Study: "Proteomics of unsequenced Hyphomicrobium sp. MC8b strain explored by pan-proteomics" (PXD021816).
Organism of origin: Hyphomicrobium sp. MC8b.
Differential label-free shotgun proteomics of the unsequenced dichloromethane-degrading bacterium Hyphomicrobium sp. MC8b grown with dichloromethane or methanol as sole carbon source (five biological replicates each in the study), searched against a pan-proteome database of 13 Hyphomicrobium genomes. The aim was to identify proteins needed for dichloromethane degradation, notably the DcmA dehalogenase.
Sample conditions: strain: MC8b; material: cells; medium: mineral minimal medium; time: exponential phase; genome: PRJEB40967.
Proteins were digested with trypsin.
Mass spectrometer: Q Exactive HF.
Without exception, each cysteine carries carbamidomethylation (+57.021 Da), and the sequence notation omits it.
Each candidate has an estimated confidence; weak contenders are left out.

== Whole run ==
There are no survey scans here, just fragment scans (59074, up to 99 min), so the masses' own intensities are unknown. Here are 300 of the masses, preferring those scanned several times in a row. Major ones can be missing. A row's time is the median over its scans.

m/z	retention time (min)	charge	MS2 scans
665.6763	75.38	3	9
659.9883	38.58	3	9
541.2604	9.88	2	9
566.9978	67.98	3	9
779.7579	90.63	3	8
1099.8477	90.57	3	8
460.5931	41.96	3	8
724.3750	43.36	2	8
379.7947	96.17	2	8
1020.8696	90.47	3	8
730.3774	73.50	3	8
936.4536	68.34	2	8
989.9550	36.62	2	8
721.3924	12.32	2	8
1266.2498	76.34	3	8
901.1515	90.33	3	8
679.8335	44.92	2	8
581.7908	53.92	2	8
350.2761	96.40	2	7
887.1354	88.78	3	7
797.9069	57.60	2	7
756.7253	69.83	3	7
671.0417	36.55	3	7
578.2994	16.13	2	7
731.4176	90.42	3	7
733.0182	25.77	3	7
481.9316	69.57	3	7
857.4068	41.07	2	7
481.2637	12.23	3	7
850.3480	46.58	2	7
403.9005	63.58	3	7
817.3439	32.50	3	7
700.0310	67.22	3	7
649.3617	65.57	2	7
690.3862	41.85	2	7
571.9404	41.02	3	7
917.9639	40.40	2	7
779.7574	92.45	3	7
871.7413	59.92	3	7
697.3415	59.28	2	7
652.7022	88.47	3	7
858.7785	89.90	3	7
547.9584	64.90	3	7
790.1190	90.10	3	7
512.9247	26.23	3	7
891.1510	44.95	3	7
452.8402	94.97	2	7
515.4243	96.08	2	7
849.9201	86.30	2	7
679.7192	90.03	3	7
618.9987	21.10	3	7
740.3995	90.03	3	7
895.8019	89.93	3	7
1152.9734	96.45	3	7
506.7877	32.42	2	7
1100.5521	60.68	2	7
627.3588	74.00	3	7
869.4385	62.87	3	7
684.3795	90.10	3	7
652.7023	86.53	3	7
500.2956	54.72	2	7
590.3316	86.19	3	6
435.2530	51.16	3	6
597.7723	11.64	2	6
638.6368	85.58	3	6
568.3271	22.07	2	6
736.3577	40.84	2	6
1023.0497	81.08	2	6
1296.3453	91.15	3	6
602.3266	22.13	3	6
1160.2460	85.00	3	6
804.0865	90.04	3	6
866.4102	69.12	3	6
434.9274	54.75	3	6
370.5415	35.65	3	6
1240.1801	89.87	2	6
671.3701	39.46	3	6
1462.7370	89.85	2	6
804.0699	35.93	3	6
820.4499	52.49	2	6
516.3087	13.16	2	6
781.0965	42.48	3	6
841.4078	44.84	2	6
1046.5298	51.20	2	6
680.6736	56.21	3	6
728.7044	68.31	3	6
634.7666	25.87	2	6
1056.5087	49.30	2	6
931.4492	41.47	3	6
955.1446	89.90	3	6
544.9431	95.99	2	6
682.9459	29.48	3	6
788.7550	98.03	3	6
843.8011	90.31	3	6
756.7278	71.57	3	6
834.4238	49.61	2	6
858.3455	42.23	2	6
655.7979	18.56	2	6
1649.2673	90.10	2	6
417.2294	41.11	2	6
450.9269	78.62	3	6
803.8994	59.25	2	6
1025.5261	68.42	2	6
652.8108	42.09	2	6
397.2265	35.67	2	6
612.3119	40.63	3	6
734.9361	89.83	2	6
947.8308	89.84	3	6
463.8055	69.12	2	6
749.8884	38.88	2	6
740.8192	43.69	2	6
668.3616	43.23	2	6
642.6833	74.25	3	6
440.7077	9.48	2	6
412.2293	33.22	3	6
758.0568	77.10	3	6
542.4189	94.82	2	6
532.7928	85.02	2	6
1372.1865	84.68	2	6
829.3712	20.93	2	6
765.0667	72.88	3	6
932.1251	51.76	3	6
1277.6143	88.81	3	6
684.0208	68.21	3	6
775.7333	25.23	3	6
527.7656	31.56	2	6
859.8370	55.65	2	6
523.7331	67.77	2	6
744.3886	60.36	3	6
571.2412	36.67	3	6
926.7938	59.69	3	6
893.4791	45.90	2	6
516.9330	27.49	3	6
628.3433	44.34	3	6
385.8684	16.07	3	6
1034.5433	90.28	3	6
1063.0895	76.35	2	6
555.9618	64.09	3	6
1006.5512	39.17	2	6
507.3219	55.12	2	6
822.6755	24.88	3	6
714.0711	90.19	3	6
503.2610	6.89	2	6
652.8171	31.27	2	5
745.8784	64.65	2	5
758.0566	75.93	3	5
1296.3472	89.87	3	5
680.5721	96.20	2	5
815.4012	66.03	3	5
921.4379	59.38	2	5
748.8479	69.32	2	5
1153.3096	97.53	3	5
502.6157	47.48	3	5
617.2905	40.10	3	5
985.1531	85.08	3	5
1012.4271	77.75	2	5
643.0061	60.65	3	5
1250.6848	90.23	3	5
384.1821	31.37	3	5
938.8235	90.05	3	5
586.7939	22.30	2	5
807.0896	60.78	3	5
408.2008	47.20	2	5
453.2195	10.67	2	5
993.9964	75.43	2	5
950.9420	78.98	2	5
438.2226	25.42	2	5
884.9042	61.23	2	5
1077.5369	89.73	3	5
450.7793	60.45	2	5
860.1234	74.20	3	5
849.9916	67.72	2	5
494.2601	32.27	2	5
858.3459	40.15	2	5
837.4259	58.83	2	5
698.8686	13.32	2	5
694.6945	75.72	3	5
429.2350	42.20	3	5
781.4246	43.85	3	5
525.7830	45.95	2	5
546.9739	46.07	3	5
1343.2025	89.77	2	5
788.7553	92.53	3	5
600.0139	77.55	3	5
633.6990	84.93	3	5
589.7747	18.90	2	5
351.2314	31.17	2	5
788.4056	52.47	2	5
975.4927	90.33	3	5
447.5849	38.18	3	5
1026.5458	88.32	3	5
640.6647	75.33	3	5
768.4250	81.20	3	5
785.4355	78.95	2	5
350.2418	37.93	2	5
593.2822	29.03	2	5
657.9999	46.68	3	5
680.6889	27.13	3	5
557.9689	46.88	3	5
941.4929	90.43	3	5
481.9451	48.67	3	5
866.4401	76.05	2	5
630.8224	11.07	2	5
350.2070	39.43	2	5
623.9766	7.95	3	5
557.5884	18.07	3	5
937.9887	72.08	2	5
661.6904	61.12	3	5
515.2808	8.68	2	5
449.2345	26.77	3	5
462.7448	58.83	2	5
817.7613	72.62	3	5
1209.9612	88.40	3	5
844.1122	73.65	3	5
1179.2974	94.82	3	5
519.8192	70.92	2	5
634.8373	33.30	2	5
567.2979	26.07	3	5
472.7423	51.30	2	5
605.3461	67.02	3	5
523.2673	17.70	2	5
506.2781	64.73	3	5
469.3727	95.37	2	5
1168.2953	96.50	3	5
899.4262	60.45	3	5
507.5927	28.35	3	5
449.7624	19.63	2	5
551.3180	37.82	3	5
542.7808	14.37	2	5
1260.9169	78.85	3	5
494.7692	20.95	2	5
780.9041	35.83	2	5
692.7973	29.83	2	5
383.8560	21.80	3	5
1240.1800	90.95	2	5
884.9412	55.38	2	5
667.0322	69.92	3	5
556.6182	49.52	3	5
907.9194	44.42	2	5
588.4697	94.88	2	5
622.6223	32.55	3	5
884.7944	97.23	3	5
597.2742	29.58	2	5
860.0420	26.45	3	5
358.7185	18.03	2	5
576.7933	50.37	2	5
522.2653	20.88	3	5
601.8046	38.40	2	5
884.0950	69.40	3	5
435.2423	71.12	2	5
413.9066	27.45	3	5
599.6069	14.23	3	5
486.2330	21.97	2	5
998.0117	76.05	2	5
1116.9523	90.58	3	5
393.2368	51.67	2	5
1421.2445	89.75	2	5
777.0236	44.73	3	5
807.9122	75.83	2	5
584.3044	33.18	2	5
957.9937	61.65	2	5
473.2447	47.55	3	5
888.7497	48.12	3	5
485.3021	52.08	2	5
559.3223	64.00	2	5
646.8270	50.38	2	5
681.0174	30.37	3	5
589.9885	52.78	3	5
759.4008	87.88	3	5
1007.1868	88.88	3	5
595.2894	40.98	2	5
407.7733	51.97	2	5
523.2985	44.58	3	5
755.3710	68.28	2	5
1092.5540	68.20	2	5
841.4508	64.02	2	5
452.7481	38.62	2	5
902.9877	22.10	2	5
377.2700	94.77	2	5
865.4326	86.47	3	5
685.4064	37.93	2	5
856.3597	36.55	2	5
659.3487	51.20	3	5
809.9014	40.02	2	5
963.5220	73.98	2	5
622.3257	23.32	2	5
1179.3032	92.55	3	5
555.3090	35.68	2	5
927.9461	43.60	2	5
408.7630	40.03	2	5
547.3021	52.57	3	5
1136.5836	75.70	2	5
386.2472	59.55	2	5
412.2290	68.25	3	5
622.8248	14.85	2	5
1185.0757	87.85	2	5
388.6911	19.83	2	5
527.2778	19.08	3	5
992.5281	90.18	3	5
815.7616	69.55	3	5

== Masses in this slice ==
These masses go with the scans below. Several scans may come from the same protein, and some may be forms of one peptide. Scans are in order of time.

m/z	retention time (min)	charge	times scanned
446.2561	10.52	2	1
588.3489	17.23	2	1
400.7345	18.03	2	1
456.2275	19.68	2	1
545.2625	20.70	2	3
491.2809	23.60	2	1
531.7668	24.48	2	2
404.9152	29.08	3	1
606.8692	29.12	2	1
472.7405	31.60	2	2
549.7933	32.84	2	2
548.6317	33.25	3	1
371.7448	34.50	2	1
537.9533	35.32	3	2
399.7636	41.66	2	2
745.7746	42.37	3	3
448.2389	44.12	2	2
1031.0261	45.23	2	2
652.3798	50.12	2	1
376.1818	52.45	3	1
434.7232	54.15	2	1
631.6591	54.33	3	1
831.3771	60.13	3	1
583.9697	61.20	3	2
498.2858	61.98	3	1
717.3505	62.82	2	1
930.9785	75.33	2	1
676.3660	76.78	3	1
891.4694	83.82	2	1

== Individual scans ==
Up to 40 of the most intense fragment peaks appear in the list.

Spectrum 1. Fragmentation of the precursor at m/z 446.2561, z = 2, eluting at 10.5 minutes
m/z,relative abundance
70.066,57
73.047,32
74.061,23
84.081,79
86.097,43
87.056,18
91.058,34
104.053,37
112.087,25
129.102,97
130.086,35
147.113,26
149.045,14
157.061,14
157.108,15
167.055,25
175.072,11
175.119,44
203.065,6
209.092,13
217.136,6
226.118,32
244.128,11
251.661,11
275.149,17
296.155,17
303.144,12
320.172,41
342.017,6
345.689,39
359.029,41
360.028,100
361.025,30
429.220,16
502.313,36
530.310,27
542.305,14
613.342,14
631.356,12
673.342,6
First choice: RYPITNK [95%]
From: Glutamine-dependent NAD(+) synthetase (nadE, A0A1I7NWT0, Hyphomicrobium facile)
Fragment assignments: 147.113 -> y1 +K; 320.172 -> b2 +RY; 530.310 -> b4 +PI; 631.356 -> b5 +T; 129.102 -> y1-18; 130.086 -> y1-17; 244.128 -> y2-17; 303.144 -> b2-17; 613.342 -> b5-18; 502.313 -> a4; 70.066 -> imm(P); 74.061 -> imm(T); 84.081 -> imm(K-17); 86.097 -> imm(L/I); 87.056 -> imm(N); 112.087 -> imm(R-17)

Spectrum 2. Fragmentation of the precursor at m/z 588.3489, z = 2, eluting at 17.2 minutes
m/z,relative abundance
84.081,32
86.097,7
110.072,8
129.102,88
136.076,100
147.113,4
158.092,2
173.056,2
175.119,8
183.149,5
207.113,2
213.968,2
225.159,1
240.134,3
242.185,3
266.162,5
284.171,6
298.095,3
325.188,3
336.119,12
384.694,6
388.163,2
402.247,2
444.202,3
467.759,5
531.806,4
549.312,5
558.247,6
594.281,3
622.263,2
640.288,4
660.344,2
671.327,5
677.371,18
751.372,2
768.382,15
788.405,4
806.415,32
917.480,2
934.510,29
First choice: LKKEQFNLR [99%]
From: Large ribosomal subunit protein uL29 (rpmC, N0BCE1, Hyphomicrobium denitrificans)
Fragment assignments: 175.119 -> y1 +R; 402.247 -> y3 +NL; 549.312 -> y4 +F; 677.371 -> y5 +Q; 806.415 -> y6 +E; 934.510 -> y7 +K; 467.759 -> y7^2+; 531.806 -> y8^2+ +K; 242.185 -> b2 +LK; 158.092 -> y1-17; 660.344 -> y5-17; 788.405 -> y6-18; 917.480 -> y7-17; 225.159 -> b2-17; 84.081 -> imm(K-17); 86.097 -> imm(L/I)

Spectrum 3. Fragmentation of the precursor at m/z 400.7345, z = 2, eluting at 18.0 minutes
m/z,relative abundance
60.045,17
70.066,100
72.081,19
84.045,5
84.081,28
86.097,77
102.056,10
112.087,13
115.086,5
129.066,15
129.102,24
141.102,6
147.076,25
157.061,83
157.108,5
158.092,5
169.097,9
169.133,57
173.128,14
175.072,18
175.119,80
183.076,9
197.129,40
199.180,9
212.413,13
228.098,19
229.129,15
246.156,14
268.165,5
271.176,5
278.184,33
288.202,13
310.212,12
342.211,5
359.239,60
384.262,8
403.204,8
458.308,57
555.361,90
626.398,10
First choice: SSAPVIAR [98%]
From: Chitooligosaccharide deacetylase (SAMN04488557_2353, A0A1I7NIS2, Hyphomicrobium facile)
Fragment assignments: 175.119 -> y1 +R; 246.156 -> y2 +A; 359.239 -> y3 +I; 458.308 -> y4 +V; 555.361 -> y5 +P; 278.184 -> y5^2+; 626.398 -> y6 +A; 175.072 -> b2 +SS; 157.108 -> y1-18; 158.092 -> y1-17; 229.129 -> y2-17; 342.211 -> y3-17; 157.061 -> b2-18; 228.098 -> b3-18; 60.045 -> a1; 147.076 -> a2; 141.102 -> AP-28 internal; 169.097 -> AP internal; 169.133 -> PV-28 internal; 197.129 -> PV internal; 268.165 -> APV internal; 310.212 -> PVI internal; 70.066 -> imm(P); 72.081 -> imm(V); 86.097 -> imm(L/I); 112.087 -> imm(R-17)

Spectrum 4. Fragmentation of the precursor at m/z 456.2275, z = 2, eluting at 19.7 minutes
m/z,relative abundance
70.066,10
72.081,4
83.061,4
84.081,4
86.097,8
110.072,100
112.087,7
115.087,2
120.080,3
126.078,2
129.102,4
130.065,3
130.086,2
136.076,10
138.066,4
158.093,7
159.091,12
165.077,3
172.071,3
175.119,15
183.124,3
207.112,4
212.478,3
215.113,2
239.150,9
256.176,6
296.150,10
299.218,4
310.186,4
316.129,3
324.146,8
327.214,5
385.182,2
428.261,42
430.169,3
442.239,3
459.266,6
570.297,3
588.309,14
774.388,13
First choice: HWENLGR [98%]
From: KDO2-lipid IV(A) lauroyltransferase (SAMN04488557_4034, A0A1I7NWJ0, Hyphomicrobium facile)
Fragment assignments: 175.119 -> y1 +R; 459.266 -> y4 +NLG; 588.309 -> y5 +E; 774.388 -> y6 +W; 324.146 -> b2 +HW; 158.093 -> y1-17; 215.113 -> y2-17; 327.214 -> y3-18; 442.239 -> y4-17; 570.297 -> y5-18; 296.150 -> a2; 316.129 -> WE internal; 430.169 -> WEN internal; 86.097 -> imm(L/I); 110.072 -> imm(H); 112.087 -> imm(R-17); 159.091 -> imm(W)

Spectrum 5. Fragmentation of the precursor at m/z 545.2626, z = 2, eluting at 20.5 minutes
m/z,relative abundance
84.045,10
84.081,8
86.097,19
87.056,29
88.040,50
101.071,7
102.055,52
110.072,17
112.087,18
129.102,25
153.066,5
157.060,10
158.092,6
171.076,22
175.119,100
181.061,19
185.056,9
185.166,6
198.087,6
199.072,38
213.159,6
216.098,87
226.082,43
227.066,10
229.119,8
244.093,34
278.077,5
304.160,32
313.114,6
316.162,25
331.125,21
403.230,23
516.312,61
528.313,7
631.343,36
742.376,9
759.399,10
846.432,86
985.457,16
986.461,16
First choice: NESQDLVER [99%]
From: Integration host factor subunit alpha (ihfA, A0A1I7NE67, Hyphomicrobium facile)
Fragment assignments: 175.119 -> y1 +R; 304.160 -> y2 +E; 403.230 -> y3 +V; 516.312 -> y4 +L; 631.343 -> y5 +D; 759.399 -> y6 +Q; 846.432 -> y7 +S; 244.093 -> b2 +NE; 331.125 -> b3 +S; 158.092 -> y1-17; 742.376 -> y6-17; 226.082 -> b2-18; 227.066 -> b2-17; 313.114 -> b3-18; 87.056 -> a1; 216.098 -> a2; 185.166 -> LV-28 internal; 213.159 -> LV internal; 229.119 -> DL internal; 84.045 -> imm(E-18); 86.097 -> imm(L/I); 88.040 -> imm(D); 101.071 -> imm(Q); 102.055 -> imm(E); 112.087 -> imm(R-17)

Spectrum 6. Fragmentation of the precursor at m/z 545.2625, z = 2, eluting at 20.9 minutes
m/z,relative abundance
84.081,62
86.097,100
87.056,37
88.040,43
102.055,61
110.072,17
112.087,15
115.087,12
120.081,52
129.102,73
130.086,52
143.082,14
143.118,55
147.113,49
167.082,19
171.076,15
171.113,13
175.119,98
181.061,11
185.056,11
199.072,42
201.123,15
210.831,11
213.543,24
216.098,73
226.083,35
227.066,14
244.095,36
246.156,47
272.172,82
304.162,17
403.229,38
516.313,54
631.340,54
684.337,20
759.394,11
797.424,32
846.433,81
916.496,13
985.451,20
The same precursor as scan 5 and at about the same time. The peaks in common include that scan's b2, y1, y2, y3, y4, y5, y6 and y7.
First choice: NESQDLVER [99%]
From: Integration host factor subunit alpha (ihfA, A0A1I7NE67, Hyphomicrobium facile)
Fragment assignments: 175.119 -> y1 +R; 304.162 -> y2 +E; 403.229 -> y3 +V; 516.313 -> y4 +L; 631.340 -> y5 +D; 759.394 -> y6 +Q; 846.433 -> y7 +S; 244.095 -> b2 +NE; 226.083 -> b2-18; 227.066 -> b2-17; 87.056 -> a1; 216.098 -> a2; 86.097 -> imm(L/I); 88.040 -> imm(D); 102.055 -> imm(E); 112.087 -> imm(R-17)

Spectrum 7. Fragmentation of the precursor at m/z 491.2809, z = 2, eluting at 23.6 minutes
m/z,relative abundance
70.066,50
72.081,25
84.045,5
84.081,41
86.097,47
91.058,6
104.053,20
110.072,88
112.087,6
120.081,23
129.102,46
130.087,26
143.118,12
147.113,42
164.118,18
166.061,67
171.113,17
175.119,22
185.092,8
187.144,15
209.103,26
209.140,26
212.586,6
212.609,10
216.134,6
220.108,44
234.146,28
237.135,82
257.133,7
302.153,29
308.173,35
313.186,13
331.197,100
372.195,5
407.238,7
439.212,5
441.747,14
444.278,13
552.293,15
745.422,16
First choice: VHAVMLPSK [99%]
From: a variant or close relative of Glutamine-dependent NAD(+) synthetase (nadE, A0A1I7NWT0, Hyphomicrobium facile)
Fragment assignments: 147.113 -> y1 +K; 234.146 -> y2 +S; 331.197 -> y3 +P; 444.278 -> y4 +L; 745.422 -> y7 +AVM; 441.747 -> y8^2+ +H; 237.135 -> b2 +VH; 308.173 -> b3 +A; 407.238 -> b4 +V; 129.102 -> y1-18; 130.087 -> y1-17; 216.134 -> y2-18; 313.186 -> y3-18; 209.140 -> a2; 143.118 -> AV-28 internal; 171.113 -> AV internal; 185.092 -> PS internal; 209.103 -> HA internal; 302.153 -> AVM internal; 439.212 -> HAVM internal; 70.066 -> imm(P); 72.081 -> imm(V); 84.081 -> imm(K-17); 86.097 -> imm(L/I); 104.053 -> imm(M); 110.072 -> imm(H)

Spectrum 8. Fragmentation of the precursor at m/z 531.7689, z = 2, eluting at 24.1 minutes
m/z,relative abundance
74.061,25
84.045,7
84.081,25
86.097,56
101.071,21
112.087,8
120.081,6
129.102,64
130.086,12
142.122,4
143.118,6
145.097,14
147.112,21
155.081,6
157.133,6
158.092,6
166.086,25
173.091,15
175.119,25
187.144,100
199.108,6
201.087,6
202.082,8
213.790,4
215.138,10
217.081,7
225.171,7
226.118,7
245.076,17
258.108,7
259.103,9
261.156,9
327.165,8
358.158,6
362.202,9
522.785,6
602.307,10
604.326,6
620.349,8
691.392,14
First choice: TVEEIETNK [80%]
From: Tyrosine--tRNA ligase (tyrS, A0A1I7N0H0, Hyphomicrobium facile), if the peptide is right
Fragment assignments: 147.112 -> y1 +K; 261.156 -> y2 +N; 362.202 -> y3 +T; 604.326 -> y5 +IE; 129.102 -> y1-18; 130.086 -> y1-17; 74.061 -> a1; 358.158 -> VEE internal; 84.045 -> imm(E-18); 84.081 -> imm(K-17); 86.097 -> imm(L/I)

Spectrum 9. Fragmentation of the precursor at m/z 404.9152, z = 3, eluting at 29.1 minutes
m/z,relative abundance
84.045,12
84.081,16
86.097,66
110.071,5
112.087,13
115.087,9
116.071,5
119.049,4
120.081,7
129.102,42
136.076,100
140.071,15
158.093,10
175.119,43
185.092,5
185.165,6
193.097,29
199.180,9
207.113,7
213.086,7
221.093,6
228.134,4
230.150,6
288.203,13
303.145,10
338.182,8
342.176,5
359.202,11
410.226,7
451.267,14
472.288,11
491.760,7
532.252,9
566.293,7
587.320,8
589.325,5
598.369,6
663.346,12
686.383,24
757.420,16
First choice: ILTKAPTAELR [99%]
From: Glutamine-dependent NAD(+) synthetase (nadE, A0A1I7NWT0, Hyphomicrobium facile)
Fragment assignments: 175.119 -> y1 +R; 288.203 -> y2 +L; 589.325 -> y5 +TAE; 686.383 -> y6 +P; 757.420 -> y7 +A; 158.093 -> y1-17; 199.180 -> a2; 84.045 -> imm(E-18); 84.081 -> imm(K-17); 86.097 -> imm(L/I); 112.087 -> imm(R-17)

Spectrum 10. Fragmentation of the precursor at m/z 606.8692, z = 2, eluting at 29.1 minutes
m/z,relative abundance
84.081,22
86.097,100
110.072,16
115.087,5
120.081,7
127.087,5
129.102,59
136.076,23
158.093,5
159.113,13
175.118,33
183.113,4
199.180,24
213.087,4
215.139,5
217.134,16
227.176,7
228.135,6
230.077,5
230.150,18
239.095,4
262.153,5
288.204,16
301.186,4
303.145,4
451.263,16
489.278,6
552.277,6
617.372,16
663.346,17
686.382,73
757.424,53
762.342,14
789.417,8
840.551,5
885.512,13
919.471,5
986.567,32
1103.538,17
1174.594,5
Same neutral mass as scan 9, at another charge and at about the same time. The peaks in common include that scan's y1, y2, y6 and y7.
First choice: ILTKAPTAELR [99%]
From: Glutamine-dependent NAD(+) synthetase (nadE, A0A1I7NWT0, Hyphomicrobium facile)
Fragment assignments: 175.118 -> y1 +R; 288.204 -> y2 +L; 686.382 -> y6; 757.424 -> y7 +A; 885.512 -> y8 +K; 986.567 -> y9 +T; 227.176 -> b2 +IL; 158.093 -> y1-17; 199.180 -> a2; 215.139 -> LT internal; 230.150 -> TK internal; 301.186 -> TKA internal; 84.081 -> imm(K-17); 86.097 -> imm(L/I)

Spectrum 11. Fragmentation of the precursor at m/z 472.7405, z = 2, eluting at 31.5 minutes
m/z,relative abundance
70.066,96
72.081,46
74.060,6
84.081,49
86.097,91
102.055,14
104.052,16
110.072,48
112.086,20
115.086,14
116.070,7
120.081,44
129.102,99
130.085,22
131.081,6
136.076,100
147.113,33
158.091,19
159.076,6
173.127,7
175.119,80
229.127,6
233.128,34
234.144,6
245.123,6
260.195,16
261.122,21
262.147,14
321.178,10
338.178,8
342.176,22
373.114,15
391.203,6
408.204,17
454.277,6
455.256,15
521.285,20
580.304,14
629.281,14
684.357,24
First choice: YPYLSSSK [99%]
From: Chitooligosaccharide deacetylase (SAMN04488557_2353, A0A1I7NIS2, Hyphomicrobium facile)
Fragment assignments: 147.113 -> y1 +K; 234.144 -> y2 +S; 321.178 -> y3 +S; 408.204 -> y4 +S; 521.285 -> y5 +L; 684.357 -> y6 +Y; 391.203 -> y7^2+ +P; 261.122 -> b2 +YP; 129.102 -> y1-18; 130.085 -> y1-17; 233.128 -> a2; 70.066 -> imm(P); 84.081 -> imm(K-17); 86.097 -> imm(L/I); 136.076 -> imm(Y)

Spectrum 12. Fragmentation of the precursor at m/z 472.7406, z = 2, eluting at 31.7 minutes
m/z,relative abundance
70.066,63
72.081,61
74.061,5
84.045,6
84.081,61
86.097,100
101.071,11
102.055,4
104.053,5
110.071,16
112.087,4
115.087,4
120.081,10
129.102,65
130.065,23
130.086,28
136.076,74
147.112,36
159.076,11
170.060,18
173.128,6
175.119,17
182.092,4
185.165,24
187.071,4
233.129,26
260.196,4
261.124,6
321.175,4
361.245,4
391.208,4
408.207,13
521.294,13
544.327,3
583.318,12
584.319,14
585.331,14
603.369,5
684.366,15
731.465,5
Same precursor as scan 11 and at about the same time. The peaks in common include that scan's b2, y1, y3, y4, y5, y6 and y7^2+.
First choice: YPYLSSSK [99%]
From: Chitooligosaccharide deacetylase (SAMN04488557_2353, A0A1I7NIS2, Hyphomicrobium facile)
Fragment assignments: 147.112 -> y1 +K; 321.175 -> y3 +SS; 408.207 -> y4 +S; 521.294 -> y5 +L; 684.366 -> y6 +Y; 391.208 -> y7^2+ +P; 261.124 -> b2 +YP; 129.102 -> y1-18; 130.086 -> y1-17; 233.129 -> a2; 70.066 -> imm(P); 84.081 -> imm(K-17); 86.097 -> imm(L/I); 136.076 -> imm(Y)

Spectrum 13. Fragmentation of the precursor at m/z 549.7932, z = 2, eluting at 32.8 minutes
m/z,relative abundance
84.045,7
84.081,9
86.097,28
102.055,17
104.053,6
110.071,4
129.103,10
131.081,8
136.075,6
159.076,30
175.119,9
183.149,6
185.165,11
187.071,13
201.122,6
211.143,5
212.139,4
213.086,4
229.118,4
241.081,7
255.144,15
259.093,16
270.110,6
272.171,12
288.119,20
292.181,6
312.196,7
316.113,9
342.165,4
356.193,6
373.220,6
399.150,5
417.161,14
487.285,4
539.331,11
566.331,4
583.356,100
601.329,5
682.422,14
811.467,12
First choice: TGEEVPITPR [99%]
From: Integration host factor subunit alpha (ihfA, A0A1I7NE67, Hyphomicrobium facile)
Fragment assignments: 175.119 -> y1 +R; 272.171 -> y2 +P; 373.220 -> y3 +T; 583.356 -> y5 +PI; 292.181 -> y5^2+; 682.422 -> y6 +V; 811.467 -> y7 +E; 159.076 -> b2 +TG; 288.119 -> b3 +E; 417.161 -> b4 +E; 255.144 -> y2-17; 356.193 -> y3-17; 566.331 -> y5-17; 270.110 -> b3-18; 399.150 -> b4-18; 131.081 -> a2; 183.149 -> PI-28 internal; 187.071 -> GE internal; 201.122 -> EV-28 internal; 211.143 -> PI internal; 229.118 -> EV internal; 241.081 -> EE-18 internal; 259.093 -> EE internal; 316.113 -> GEE internal; 84.045 -> imm(E-18); 86.097 -> imm(L/I); 102.055 -> imm(E)

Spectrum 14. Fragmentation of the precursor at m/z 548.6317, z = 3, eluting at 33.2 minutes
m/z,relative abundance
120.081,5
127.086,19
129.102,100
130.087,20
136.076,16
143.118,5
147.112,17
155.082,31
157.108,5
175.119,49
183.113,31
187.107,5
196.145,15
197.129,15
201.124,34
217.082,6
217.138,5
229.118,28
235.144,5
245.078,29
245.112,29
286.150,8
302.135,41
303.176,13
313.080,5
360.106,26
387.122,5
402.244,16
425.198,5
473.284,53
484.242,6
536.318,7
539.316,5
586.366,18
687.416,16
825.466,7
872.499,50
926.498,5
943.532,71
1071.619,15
First choice: LDDEVKAGQTIAVQR via the M+1 peak [99%]
From: Succinylglutamate desuccinylase/Aspartoacylase catalytic domain-containing protein (SAMN04488557_1541, A0A1I7NC67, Hyphomicrobium facile)
Fragment assignments: 175.119 -> y1 +R; 303.176 -> y2 +Q; 402.244 -> y3 +V; 473.284 -> y4 +A; 586.366 -> y5 +I; 687.416 -> y6 +T; 872.499 -> y8 +GQ; 943.532 -> y9 +A; 1071.619 -> y10 +K; 536.318 -> y10^2+; 229.118 -> b2 +LD; 157.108 -> y1-18; 286.150 -> y2-17; 926.498 -> y9-17; 201.124 -> a2; 217.082 -> DE-28 internal; 245.078 -> DE internal; 360.106 -> DDE internal

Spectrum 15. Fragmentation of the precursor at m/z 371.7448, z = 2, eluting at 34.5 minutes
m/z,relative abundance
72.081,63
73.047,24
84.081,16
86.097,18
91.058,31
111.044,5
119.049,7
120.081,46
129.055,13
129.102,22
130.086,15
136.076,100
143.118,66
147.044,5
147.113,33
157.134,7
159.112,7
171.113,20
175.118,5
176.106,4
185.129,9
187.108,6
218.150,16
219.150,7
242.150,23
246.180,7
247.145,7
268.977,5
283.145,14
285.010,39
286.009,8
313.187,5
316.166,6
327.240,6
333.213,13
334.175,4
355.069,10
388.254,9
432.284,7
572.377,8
First choice: AVALGLAK [98%]
From: Short-chain dehydrogenase/reductase SDR (HYPDE_30508, N0BB62, Hyphomicrobium denitrificans)
Fragment assignments: 147.113 -> y1 +K; 218.150 -> y2 +A; 388.254 -> y4 +GL; 572.377 -> y6 +AL; 171.113 -> b2 +AV; 242.150 -> b3 +A; 129.102 -> y1-18; 130.086 -> y1-17; 143.118 -> a2; 72.081 -> imm(V); 84.081 -> imm(K-17); 86.097 -> imm(L/I)

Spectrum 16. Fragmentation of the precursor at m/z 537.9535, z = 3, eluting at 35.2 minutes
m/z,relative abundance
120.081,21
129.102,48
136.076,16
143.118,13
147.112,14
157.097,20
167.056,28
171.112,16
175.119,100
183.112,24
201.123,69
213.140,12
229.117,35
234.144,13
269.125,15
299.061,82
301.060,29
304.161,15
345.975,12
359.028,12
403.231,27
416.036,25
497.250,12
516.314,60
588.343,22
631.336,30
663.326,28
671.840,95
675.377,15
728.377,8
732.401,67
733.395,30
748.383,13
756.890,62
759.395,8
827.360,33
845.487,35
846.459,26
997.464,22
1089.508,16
Against scan 5, the neutral mass is about 522.33 Da heavier. Shared peaks include scan 5's y1, y2, y3, y4, y5 and y6.
First choice: VGLPRNESQDLVER [99%]
From: Integration host factor subunit alpha (ihfA, A0A1I7NE67, Hyphomicrobium facile)
Fragment assignments: 175.119 -> y1 +R; 304.161 -> y2 +E; 403.231 -> y3 +V; 516.314 -> y4 +L; 631.336 -> y5 +D; 759.395 -> y6 +Q; 1089.508 -> y9 +NES; 671.840 -> y11^2+ +PR; 728.377 -> y12^2+ +L; 756.890 -> y13^2+ +G; 157.097 -> b2 +VG; 663.326 -> y11-17^2+; 748.383 -> y13-17^2+; 129.102 -> a2; 143.118 -> GL-28 internal; 171.112 -> GL internal; 497.250 -> PRNE internal
Looks chimeric with: EVIGSGGSVIR [z=2] - 229.117 -> b2; 588.343 -> y6; 675.377 -> y7; 732.401 -> y8; 845.487 -> y9

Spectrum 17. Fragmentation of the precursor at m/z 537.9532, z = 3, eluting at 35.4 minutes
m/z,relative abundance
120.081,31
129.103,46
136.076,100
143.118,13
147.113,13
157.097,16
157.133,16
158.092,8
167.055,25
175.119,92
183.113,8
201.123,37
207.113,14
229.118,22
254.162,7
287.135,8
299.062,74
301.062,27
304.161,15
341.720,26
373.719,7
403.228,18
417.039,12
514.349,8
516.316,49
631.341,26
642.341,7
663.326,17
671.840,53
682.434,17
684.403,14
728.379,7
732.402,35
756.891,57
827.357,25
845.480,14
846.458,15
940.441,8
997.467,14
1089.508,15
The same precursor as scan 16 and at about the same time. The peaks in common include scan 16's y2, y3, y4, y5, y9, y11^2+, y12^2+ and y13^2+.
First choice: VGLPRNESQDLVER [99%]
From: Integration host factor subunit alpha (ihfA, A0A1I7NE67, Hyphomicrobium facile)
Fragment assignments: 175.119 -> y1 +R; 304.161 -> y2 +E; 403.228 -> y3 +V; 516.316 -> y4 +L; 631.341 -> y5 +D; 1089.508 -> y9; 671.840 -> y11^2+ +PR; 728.379 -> y12^2+ +L; 756.891 -> y13^2+ +G; 157.097 -> b2 +VG; 158.092 -> y1-17; 287.135 -> y2-17; 663.326 -> y11-17^2+; 129.103 -> a2; 201.123 -> DL-28 internal; 229.118 -> DL internal; 254.162 -> PR internal

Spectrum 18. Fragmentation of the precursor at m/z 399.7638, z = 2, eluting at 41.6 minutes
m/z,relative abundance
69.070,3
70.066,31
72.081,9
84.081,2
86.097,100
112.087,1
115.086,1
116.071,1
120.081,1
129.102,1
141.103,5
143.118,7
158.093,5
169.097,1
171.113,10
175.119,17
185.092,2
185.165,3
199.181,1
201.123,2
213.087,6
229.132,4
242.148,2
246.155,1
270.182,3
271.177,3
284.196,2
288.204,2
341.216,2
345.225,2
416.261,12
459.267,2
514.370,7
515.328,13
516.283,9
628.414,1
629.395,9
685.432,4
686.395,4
First choice: LGIVAVAR [99%]
From: CBS domain-containing protein (SAMN04488557_3456, A0A1I7NTL9, Hyphomicrobium facile)
Fragment assignments: 175.119 -> y1 +R; 246.155 -> y2 +A; 345.225 -> y3 +V; 416.261 -> y4 +A; 515.328 -> y5 +V; 628.414 -> y6 +I; 685.432 -> y7 +G; 171.113 -> b2 +LG; 284.196 -> b3 +I; 158.093 -> y1-17; 229.132 -> y2-17; 143.118 -> a2; 242.148 -> AVA internal; 270.182 -> GIV internal; 341.216 -> GIVA internal; 72.081 -> imm(V); 86.097 -> imm(L/I); 112.087 -> imm(R-17)

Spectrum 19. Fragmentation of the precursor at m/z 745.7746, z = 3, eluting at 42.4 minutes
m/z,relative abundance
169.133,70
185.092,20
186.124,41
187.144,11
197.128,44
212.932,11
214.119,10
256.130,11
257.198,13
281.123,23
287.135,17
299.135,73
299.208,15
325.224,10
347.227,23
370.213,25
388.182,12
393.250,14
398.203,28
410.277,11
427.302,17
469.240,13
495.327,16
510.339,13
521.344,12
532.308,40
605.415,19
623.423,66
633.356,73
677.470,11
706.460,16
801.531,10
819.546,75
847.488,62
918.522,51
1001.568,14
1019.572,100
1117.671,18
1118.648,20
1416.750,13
First choice: unknown

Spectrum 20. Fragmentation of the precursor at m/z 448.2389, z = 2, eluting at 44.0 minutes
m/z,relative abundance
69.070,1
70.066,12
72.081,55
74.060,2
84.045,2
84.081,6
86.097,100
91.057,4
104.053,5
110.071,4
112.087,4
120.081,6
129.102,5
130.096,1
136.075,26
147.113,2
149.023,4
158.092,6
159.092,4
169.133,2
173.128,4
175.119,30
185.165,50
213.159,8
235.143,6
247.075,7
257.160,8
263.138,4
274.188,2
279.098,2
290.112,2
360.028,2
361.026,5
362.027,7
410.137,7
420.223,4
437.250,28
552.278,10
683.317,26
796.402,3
First choice: VIMDYVR [99%]
From: KDO2-lipid IV(A) lauroyltransferase (SAMN04488557_4034, A0A1I7NWJ0, Hyphomicrobium facile)
Fragment assignments: 175.119 -> y1 +R; 274.188 -> y2 +V; 437.250 -> y3 +Y; 552.278 -> y4 +D; 683.317 -> y5 +M; 796.402 -> y6 +I; 213.159 -> b2 +VI; 158.092 -> y1-17; 257.160 -> y2-17; 420.223 -> y3-17; 185.165 -> a2; 235.143 -> YV-28 internal; 247.075 -> MD internal; 263.138 -> YV internal; 279.098 -> DY internal; 410.137 -> MDY internal; 72.081 -> imm(V); 86.097 -> imm(L/I); 104.053 -> imm(M); 112.087 -> imm(R-17); 136.075 -> imm(Y)

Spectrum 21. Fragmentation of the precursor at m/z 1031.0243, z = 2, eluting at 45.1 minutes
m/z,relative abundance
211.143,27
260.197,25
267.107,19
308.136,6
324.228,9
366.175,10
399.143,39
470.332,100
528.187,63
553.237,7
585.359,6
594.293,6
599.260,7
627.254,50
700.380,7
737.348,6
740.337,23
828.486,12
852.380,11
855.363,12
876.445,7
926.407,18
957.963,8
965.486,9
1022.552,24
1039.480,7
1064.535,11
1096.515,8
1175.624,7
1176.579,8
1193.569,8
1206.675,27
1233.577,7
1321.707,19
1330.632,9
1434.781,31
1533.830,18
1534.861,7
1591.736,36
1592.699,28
First choice: unidentified

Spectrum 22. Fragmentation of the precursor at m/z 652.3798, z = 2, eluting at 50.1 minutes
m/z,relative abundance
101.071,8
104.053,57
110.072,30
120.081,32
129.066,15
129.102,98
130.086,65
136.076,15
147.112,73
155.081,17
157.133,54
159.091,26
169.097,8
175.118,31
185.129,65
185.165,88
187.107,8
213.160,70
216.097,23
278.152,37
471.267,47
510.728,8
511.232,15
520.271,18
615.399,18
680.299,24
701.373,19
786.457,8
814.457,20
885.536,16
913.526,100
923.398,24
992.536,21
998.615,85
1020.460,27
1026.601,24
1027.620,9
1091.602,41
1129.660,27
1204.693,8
First choice: VLVFRPSNIMK [99%]
From: Integration host factor subunit alpha (ihfA, A0A1I7NE67, Hyphomicrobium facile)
Fragment assignments: 147.112 -> y1 +K; 278.152 -> y2 +M; 992.536 -> y8; 1091.602 -> y9 +V; 1204.693 -> y10 +L; 213.160 -> b2 +VL; 615.399 -> b5 +VFR; 913.526 -> b8 +PSN; 1026.601 -> b9 +I; 129.102 -> y1-18; 130.086 -> y1-17; 185.165 -> a2; 885.536 -> a8; 998.615 -> a9; 104.053 -> imm(M); 120.081 -> imm(F)

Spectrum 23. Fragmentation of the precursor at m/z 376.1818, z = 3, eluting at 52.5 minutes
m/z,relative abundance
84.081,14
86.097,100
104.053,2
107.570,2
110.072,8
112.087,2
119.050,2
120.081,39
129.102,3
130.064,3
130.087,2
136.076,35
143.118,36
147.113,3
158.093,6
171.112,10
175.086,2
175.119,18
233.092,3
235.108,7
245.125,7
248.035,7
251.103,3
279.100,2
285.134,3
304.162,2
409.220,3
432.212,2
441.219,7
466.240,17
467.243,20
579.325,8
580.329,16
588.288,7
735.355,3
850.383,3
First choice: IYDFFHER [99%]
From: UvrABC system protein C (uvrC, A0A1I7NGZ6, Hyphomicrobium facile)
Fragment assignments: 175.119 -> y1 +R; 304.162 -> y2 +E; 441.219 -> y3 +H; 588.288 -> y4 +F; 735.355 -> y5 +F; 850.383 -> y6 +D; 158.093 -> y1-17; 251.103 -> YD-28 internal; 279.100 -> YD internal; 285.134 -> FH internal; 86.097 -> imm(L/I); 110.072 -> imm(H); 112.087 -> imm(R-17); 120.081 -> imm(F); 136.076 -> imm(Y)

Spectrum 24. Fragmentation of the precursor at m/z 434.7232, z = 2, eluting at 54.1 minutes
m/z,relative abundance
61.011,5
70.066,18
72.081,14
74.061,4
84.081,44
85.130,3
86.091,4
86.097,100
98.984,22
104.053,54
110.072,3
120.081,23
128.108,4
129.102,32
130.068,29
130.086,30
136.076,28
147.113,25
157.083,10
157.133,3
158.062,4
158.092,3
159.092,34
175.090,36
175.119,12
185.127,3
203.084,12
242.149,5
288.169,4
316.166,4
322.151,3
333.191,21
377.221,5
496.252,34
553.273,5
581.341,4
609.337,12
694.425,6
First choice: MALGYWK [95%]
From: Adenosylmethionine-8-amino-7-oxononanoate aminotransferase (bioA, A0A1I7NS86, Hyphomicrobium facile)
Fragment assignments: 147.113 -> y1 +K; 333.191 -> y2 +W; 496.252 -> y3 +Y; 553.273 -> y4 +G; 203.084 -> b2 +MA; 316.166 -> b3 +L; 129.102 -> y1-18; 130.086 -> y1-17; 175.090 -> a2; 288.169 -> a3; 157.133 -> AL-28 internal; 185.127 -> AL internal; 242.149 -> ALG internal; 84.081 -> imm(K-17); 86.097 -> imm(L/I); 104.053 -> imm(M); 136.076 -> imm(Y); 159.092 -> imm(W)

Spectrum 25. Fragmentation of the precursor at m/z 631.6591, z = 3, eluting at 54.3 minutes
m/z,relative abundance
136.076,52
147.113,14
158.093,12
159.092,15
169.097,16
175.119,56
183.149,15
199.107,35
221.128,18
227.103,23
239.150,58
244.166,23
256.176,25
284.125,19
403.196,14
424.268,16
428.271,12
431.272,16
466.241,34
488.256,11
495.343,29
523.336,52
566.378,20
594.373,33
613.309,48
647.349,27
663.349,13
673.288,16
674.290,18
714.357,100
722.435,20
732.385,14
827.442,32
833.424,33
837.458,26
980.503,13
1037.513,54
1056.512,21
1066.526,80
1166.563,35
First choice: VRPAVAQDGGDITFSGFR [99%]
From: Fe-S cluster biogenesis protein NfuA, 4Fe-4S-binding domain (SAMN04488557_3465, A0A1I7NTS0, Hyphomicrobium facile)
Fragment assignments: 175.119 -> y1 +R; 466.241 -> y4 +SGF; 613.309 -> y5 +F; 714.357 -> y6 +T; 827.442 -> y7 +I; 1056.512 -> y10 +GGD; 256.176 -> b2 +VR; 424.268 -> b4 +PA; 523.336 -> b5 +V; 594.373 -> b6 +A; 722.435 -> b7 +Q; 837.458 -> b8 +D; 1066.526 -> b11 +GGD; 158.093 -> y1-17; 239.150 -> b2-17; 495.343 -> a5; 566.378 -> a6; 169.097 -> PA internal

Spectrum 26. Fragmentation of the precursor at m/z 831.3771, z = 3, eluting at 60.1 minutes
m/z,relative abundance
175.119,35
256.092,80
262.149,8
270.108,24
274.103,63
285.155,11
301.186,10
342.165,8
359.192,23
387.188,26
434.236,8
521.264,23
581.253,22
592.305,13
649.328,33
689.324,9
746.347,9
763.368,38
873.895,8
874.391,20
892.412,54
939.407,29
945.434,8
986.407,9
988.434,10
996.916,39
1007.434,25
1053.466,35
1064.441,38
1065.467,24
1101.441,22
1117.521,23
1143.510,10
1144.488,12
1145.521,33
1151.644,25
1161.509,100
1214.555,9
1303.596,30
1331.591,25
First choice: unassigned

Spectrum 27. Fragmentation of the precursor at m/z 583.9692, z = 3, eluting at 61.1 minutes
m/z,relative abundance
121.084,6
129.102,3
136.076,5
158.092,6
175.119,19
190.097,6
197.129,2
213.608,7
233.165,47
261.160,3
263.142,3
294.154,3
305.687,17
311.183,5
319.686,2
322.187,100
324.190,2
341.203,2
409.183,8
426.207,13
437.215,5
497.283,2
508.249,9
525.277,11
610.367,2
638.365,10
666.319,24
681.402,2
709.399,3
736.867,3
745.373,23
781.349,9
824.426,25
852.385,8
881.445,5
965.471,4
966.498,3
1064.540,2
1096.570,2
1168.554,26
First choice: FIPGRDVLADGTADFR [99%]
From: Fe-S cluster biogenesis protein NfuA, 4Fe-4S-binding domain (SAMN04488557_3465, A0A1I7NTS0, Hyphomicrobium facile)
Fragment assignments: 175.119 -> y1 +R; 322.187 -> y2 +F; 437.215 -> y3 +D; 508.249 -> y4 +A; 666.319 -> y6 +GT; 781.349 -> y7 +D; 852.385 -> y8 +A; 965.471 -> y9 +L; 1064.540 -> y10 +V; 745.373 -> y14^2+; 261.160 -> b2 +FI; 158.092 -> y1-17; 736.867 -> y14-17^2+; 233.165 -> a2; 311.183 -> PGR internal; 426.207 -> PGRD internal; 525.277 -> PGRDV internal; 638.365 -> PGRDVL internal

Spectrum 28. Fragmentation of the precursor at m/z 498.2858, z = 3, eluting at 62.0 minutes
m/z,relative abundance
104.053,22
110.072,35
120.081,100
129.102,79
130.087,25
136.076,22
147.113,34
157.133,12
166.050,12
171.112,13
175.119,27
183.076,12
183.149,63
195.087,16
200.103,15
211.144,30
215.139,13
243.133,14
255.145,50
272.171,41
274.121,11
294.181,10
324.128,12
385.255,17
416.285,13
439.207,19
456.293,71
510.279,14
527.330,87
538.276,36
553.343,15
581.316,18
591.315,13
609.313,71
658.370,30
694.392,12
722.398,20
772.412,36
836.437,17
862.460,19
First choice: TPIEELEKHLGVK [90%]
From: CBS domain-containing protein (SAMN04488557_3456, A0A1I7NTL9, Hyphomicrobium facile)
Fragment assignments: 147.113 -> y1 +K; 416.285 -> y4 +LGV; 553.343 -> y5 +H; 129.102 -> y1-18; 130.087 -> y1-17; 294.181 -> b3-18; 171.112 -> a2; 110.072 -> imm(H)
Looks chimeric with: HGPFVAINMAAIPR [z=3] - 175.119 -> y1; 195.087 -> b2; 272.171 -> y2; 385.255 -> y3; 439.207 -> b4; 456.293 -> y4; 527.330 -> y5; 538.276 -> b5; 609.313 -> b6; 658.370 -> y6; 722.398 -> b7; 772.412 -> y7; 836.437 -> b8

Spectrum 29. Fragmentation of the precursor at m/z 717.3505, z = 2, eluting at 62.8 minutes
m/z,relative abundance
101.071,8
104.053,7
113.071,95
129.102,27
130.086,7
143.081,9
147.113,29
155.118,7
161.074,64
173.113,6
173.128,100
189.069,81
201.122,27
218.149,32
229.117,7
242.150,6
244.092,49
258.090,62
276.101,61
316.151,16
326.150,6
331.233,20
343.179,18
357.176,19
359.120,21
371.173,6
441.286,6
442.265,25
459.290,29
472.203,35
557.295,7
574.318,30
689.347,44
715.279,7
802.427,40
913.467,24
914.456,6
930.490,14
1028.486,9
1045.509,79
First choice: GMSLDQLDDQLAK [99%]
From: Large ribosomal subunit protein uL29 (rpmC, N0BCE1, Hyphomicrobium denitrificans)
Fragment assignments: 147.113 -> y1 +K; 218.149 -> y2 +A; 331.233 -> y3 +L; 459.290 -> y4 +Q; 574.318 -> y5 +D; 689.347 -> y6 +D; 802.427 -> y7 +L; 930.490 -> y8 +Q; 1045.509 -> y9 +D; 189.069 -> b2 +GM; 276.101 -> b3 +S; 129.102 -> y1-18; 130.086 -> y1-17; 201.122 -> y2-17; 442.265 -> y4-17; 557.295 -> y5-17; 913.467 -> y8-17; 1028.486 -> y9-17; 258.090 -> b3-18; 371.173 -> b4-18; 161.074 -> a2; 229.117 -> LD internal; 242.150 -> QL internal; 244.092 -> DQ internal; 316.151 -> SLD internal; 357.176 -> LDQ internal; 359.120 -> DDQ internal; 472.203 -> DQLD internal; 101.071 -> imm(Q); 104.053 -> imm(M)

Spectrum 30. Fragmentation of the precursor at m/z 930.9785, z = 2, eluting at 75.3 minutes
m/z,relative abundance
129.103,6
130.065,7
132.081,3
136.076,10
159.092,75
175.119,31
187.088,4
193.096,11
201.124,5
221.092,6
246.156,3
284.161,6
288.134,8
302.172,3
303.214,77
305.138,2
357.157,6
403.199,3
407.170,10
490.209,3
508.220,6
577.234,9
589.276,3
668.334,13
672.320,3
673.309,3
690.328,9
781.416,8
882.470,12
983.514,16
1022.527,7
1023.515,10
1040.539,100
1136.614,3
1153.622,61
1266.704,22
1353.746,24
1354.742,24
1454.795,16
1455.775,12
First choice: GYWTSLVGTTITYDKR [90%]
Fragment assignments: 175.119 -> y1 +R; 303.214 -> y2 +K; 1153.622 -> y10; 1266.704 -> y11 +L; 1353.746 -> y12 +S; 1454.795 -> y13 +T; 221.092 -> b2 +GY; 407.170 -> b3 +W; 508.220 -> b4 +T; 490.209 -> b4-18; 577.234 -> b5-18; 690.328 -> b6-18; 193.096 -> a2; 201.124 -> SL internal; 284.161 -> TSL-18 internal; 288.134 -> WT internal; 302.172 -> TSL internal; 136.076 -> imm(Y); 159.092 -> imm(W); 1354.742 -> y12 M+1

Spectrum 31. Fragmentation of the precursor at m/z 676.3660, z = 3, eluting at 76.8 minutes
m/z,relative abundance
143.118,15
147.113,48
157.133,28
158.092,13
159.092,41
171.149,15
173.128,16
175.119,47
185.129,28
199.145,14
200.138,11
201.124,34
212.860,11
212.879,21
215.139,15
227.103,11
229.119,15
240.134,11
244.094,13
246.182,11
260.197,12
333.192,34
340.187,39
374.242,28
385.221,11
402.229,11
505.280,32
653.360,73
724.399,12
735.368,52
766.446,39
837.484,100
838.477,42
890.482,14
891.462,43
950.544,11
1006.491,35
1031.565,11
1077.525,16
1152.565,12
First choice: unidentified

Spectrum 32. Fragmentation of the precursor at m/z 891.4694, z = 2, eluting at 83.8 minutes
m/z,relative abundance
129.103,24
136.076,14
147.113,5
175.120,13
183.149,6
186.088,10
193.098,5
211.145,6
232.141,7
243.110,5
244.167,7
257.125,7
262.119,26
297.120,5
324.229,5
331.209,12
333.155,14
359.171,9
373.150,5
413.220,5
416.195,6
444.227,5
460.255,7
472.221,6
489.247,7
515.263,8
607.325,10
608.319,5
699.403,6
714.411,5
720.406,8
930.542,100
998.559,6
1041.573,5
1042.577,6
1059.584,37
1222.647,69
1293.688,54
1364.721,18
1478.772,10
First choice: GVFNAAYEPLLFEVGR [99%]
From: Adenosylmethionine-8-amino-7-oxononanoate aminotransferase (bioA, A0A1I7NS86, Hyphomicrobium facile)
Fragment assignments: 175.120 -> y1 +R; 232.141 -> y2 +G; 331.209 -> y3 +V; 460.255 -> y4 +E; 607.325 -> y5 +F; 720.406 -> y6 +L; 930.542 -> y8 +PL; 1059.584 -> y9 +E; 1222.647 -> y10 +Y; 1293.688 -> y11 +A; 1364.721 -> y12 +A; 1478.772 -> y13 +N; 489.247 -> b5; 1041.573 -> y9-18; 472.221 -> b5-17; 129.103 -> a2; 183.149 -> PL-28 internal; 186.088 -> NA internal; 211.145 -> PL internal; 257.125 -> NAA internal; 262.119 -> FN internal; 324.229 -> PLL internal; 333.155 -> FNA internal; 136.076 -> imm(Y); 1042.577 -> y9-18 M+1

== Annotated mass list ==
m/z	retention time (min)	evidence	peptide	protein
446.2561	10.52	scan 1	RYPITNK	nadE
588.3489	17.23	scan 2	LKKEQFNLR	rpmC
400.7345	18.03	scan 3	SSAPVIAR	Chitooligosaccharide deacetylase (A0A1I7NIS2)
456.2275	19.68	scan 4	HWENLGR	KDO2-lipid IV(A) lauroyltransferase (A0A1I7NWJ0)
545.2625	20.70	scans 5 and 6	NESQDLVER	ihfA
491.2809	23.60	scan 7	VHAVMLPSK	a variant or close relative of nadE
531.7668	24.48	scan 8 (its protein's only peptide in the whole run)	TVEEIETNK (uncertain)	tyrS, if the peptide is right (rests on one peptide)
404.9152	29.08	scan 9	ILTKAPTAELR	nadE
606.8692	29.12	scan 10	ILTKAPTAELR	nadE
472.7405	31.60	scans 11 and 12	YPYLSSSK	Chitooligosaccharide deacetylase (A0A1I7NIS2)
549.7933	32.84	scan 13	TGEEVPITPR	ihfA
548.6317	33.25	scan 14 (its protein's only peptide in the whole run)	LDDEVKAGQTIAVQR via the M+1 peak	Succinylglutamate desuccinylase/Aspartoacylase catalytic domain-containing protein (A0A1I7NC67) (rests on one peptide)
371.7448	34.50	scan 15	AVALGLAK	Short-chain dehydrogenase/reductase SDR (N0BB62)
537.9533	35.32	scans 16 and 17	VGLPRNESQDLVER	ihfA
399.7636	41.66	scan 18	LGIVAVAR	CBS domain-containing protein (A0A1I7NTL9)
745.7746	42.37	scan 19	no label	-
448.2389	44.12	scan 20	VIMDYVR	KDO2-lipid IV(A) lauroyltransferase (A0A1I7NWJ0)
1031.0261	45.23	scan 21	no label	-
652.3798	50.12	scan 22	VLVFRPSNIMK	ihfA
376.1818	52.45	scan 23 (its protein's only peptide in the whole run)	IYDFFHER	uvrC (rests on one peptide)
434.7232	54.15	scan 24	MALGYWK	bioA
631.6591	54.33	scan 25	VRPAVAQDGGDITFSGFR	Fe-S cluster biogenesis protein NfuA, 4Fe-4S-binding domain (A0A1I7NTS0)
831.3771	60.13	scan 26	no label	-
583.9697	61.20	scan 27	FIPGRDVLADGTADFR	Fe-S cluster biogenesis protein NfuA, 4Fe-4S-binding domain (A0A1I7NTS0)
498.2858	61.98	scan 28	TPIEELEKHLGVK	CBS domain-containing protein (A0A1I7NTL9)
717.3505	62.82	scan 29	GMSLDQLDDQLAK	rpmC
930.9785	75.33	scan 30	GYWTSLVGTTITYDKR	-
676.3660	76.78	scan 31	no label	-
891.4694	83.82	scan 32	GVFNAAYEPLLFEVGR	bioA

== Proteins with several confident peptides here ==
- Scans 1, 7, 9 and 10: 3 peptides of Glutamine-dependent NAD(+) synthetase (nadE, A0A1I7NWT0, Hyphomicrobium facile) or of its close relatives.
- Scans 2 and 29: 2 peptides of Large ribosomal subunit protein uL29 (rpmC, N0BCE1, Hyphomicrobium denitrificans). These scans cover residues 7-28 of its 68 residues.
- Scans 3, 11 and 12: 2 peptides of Chitooligosaccharide deacetylase (SAMN04488557_2353, A0A1I7NIS2, Hyphomicrobium facile). These scans cover residues 163-170 and 197-204 of its 298 residues.
- Scans 4 and 20: 2 peptides of KDO2-lipid IV(A) lauroyltransferase (SAMN04488557_4034, A0A1I7NWJ0, Hyphomicrobium facile). These scans cover residues 82-88 and 195-201 of its 307 residues.
- Scans 5, 6, 13, 16, 17 and 22: 4 peptides of Integration host factor subunit alpha (ihfA, A0A1I7NE67, Hyphomicrobium facile). These scans cover residues 19-32, 70-79 and 81-91 of its 101 residues.
- Scans 18 and 28: 2 peptides of CBS domain-containing protein (SAMN04488557_3456, A0A1I7NTL9, Hyphomicrobium facile). These scans cover residues 250-270 of its 343 residues.
- Scans 24 and 32: 2 peptides of Adenosylmethionine-8-amino-7-oxononanoate aminotransferase (bioA, A0A1I7NS86, Hyphomicrobium facile). These scans cover residues 115-121 and 151-166 of its 419 residues.
- Scans 25 and 27: 2 peptides of Fe-S cluster biogenesis protein NfuA, 4Fe-4S-binding domain (SAMN04488557_3465, A0A1I7NTS0, Hyphomicrobium facile). These scans cover residues 16-31 and 124-141 of its 184 residues.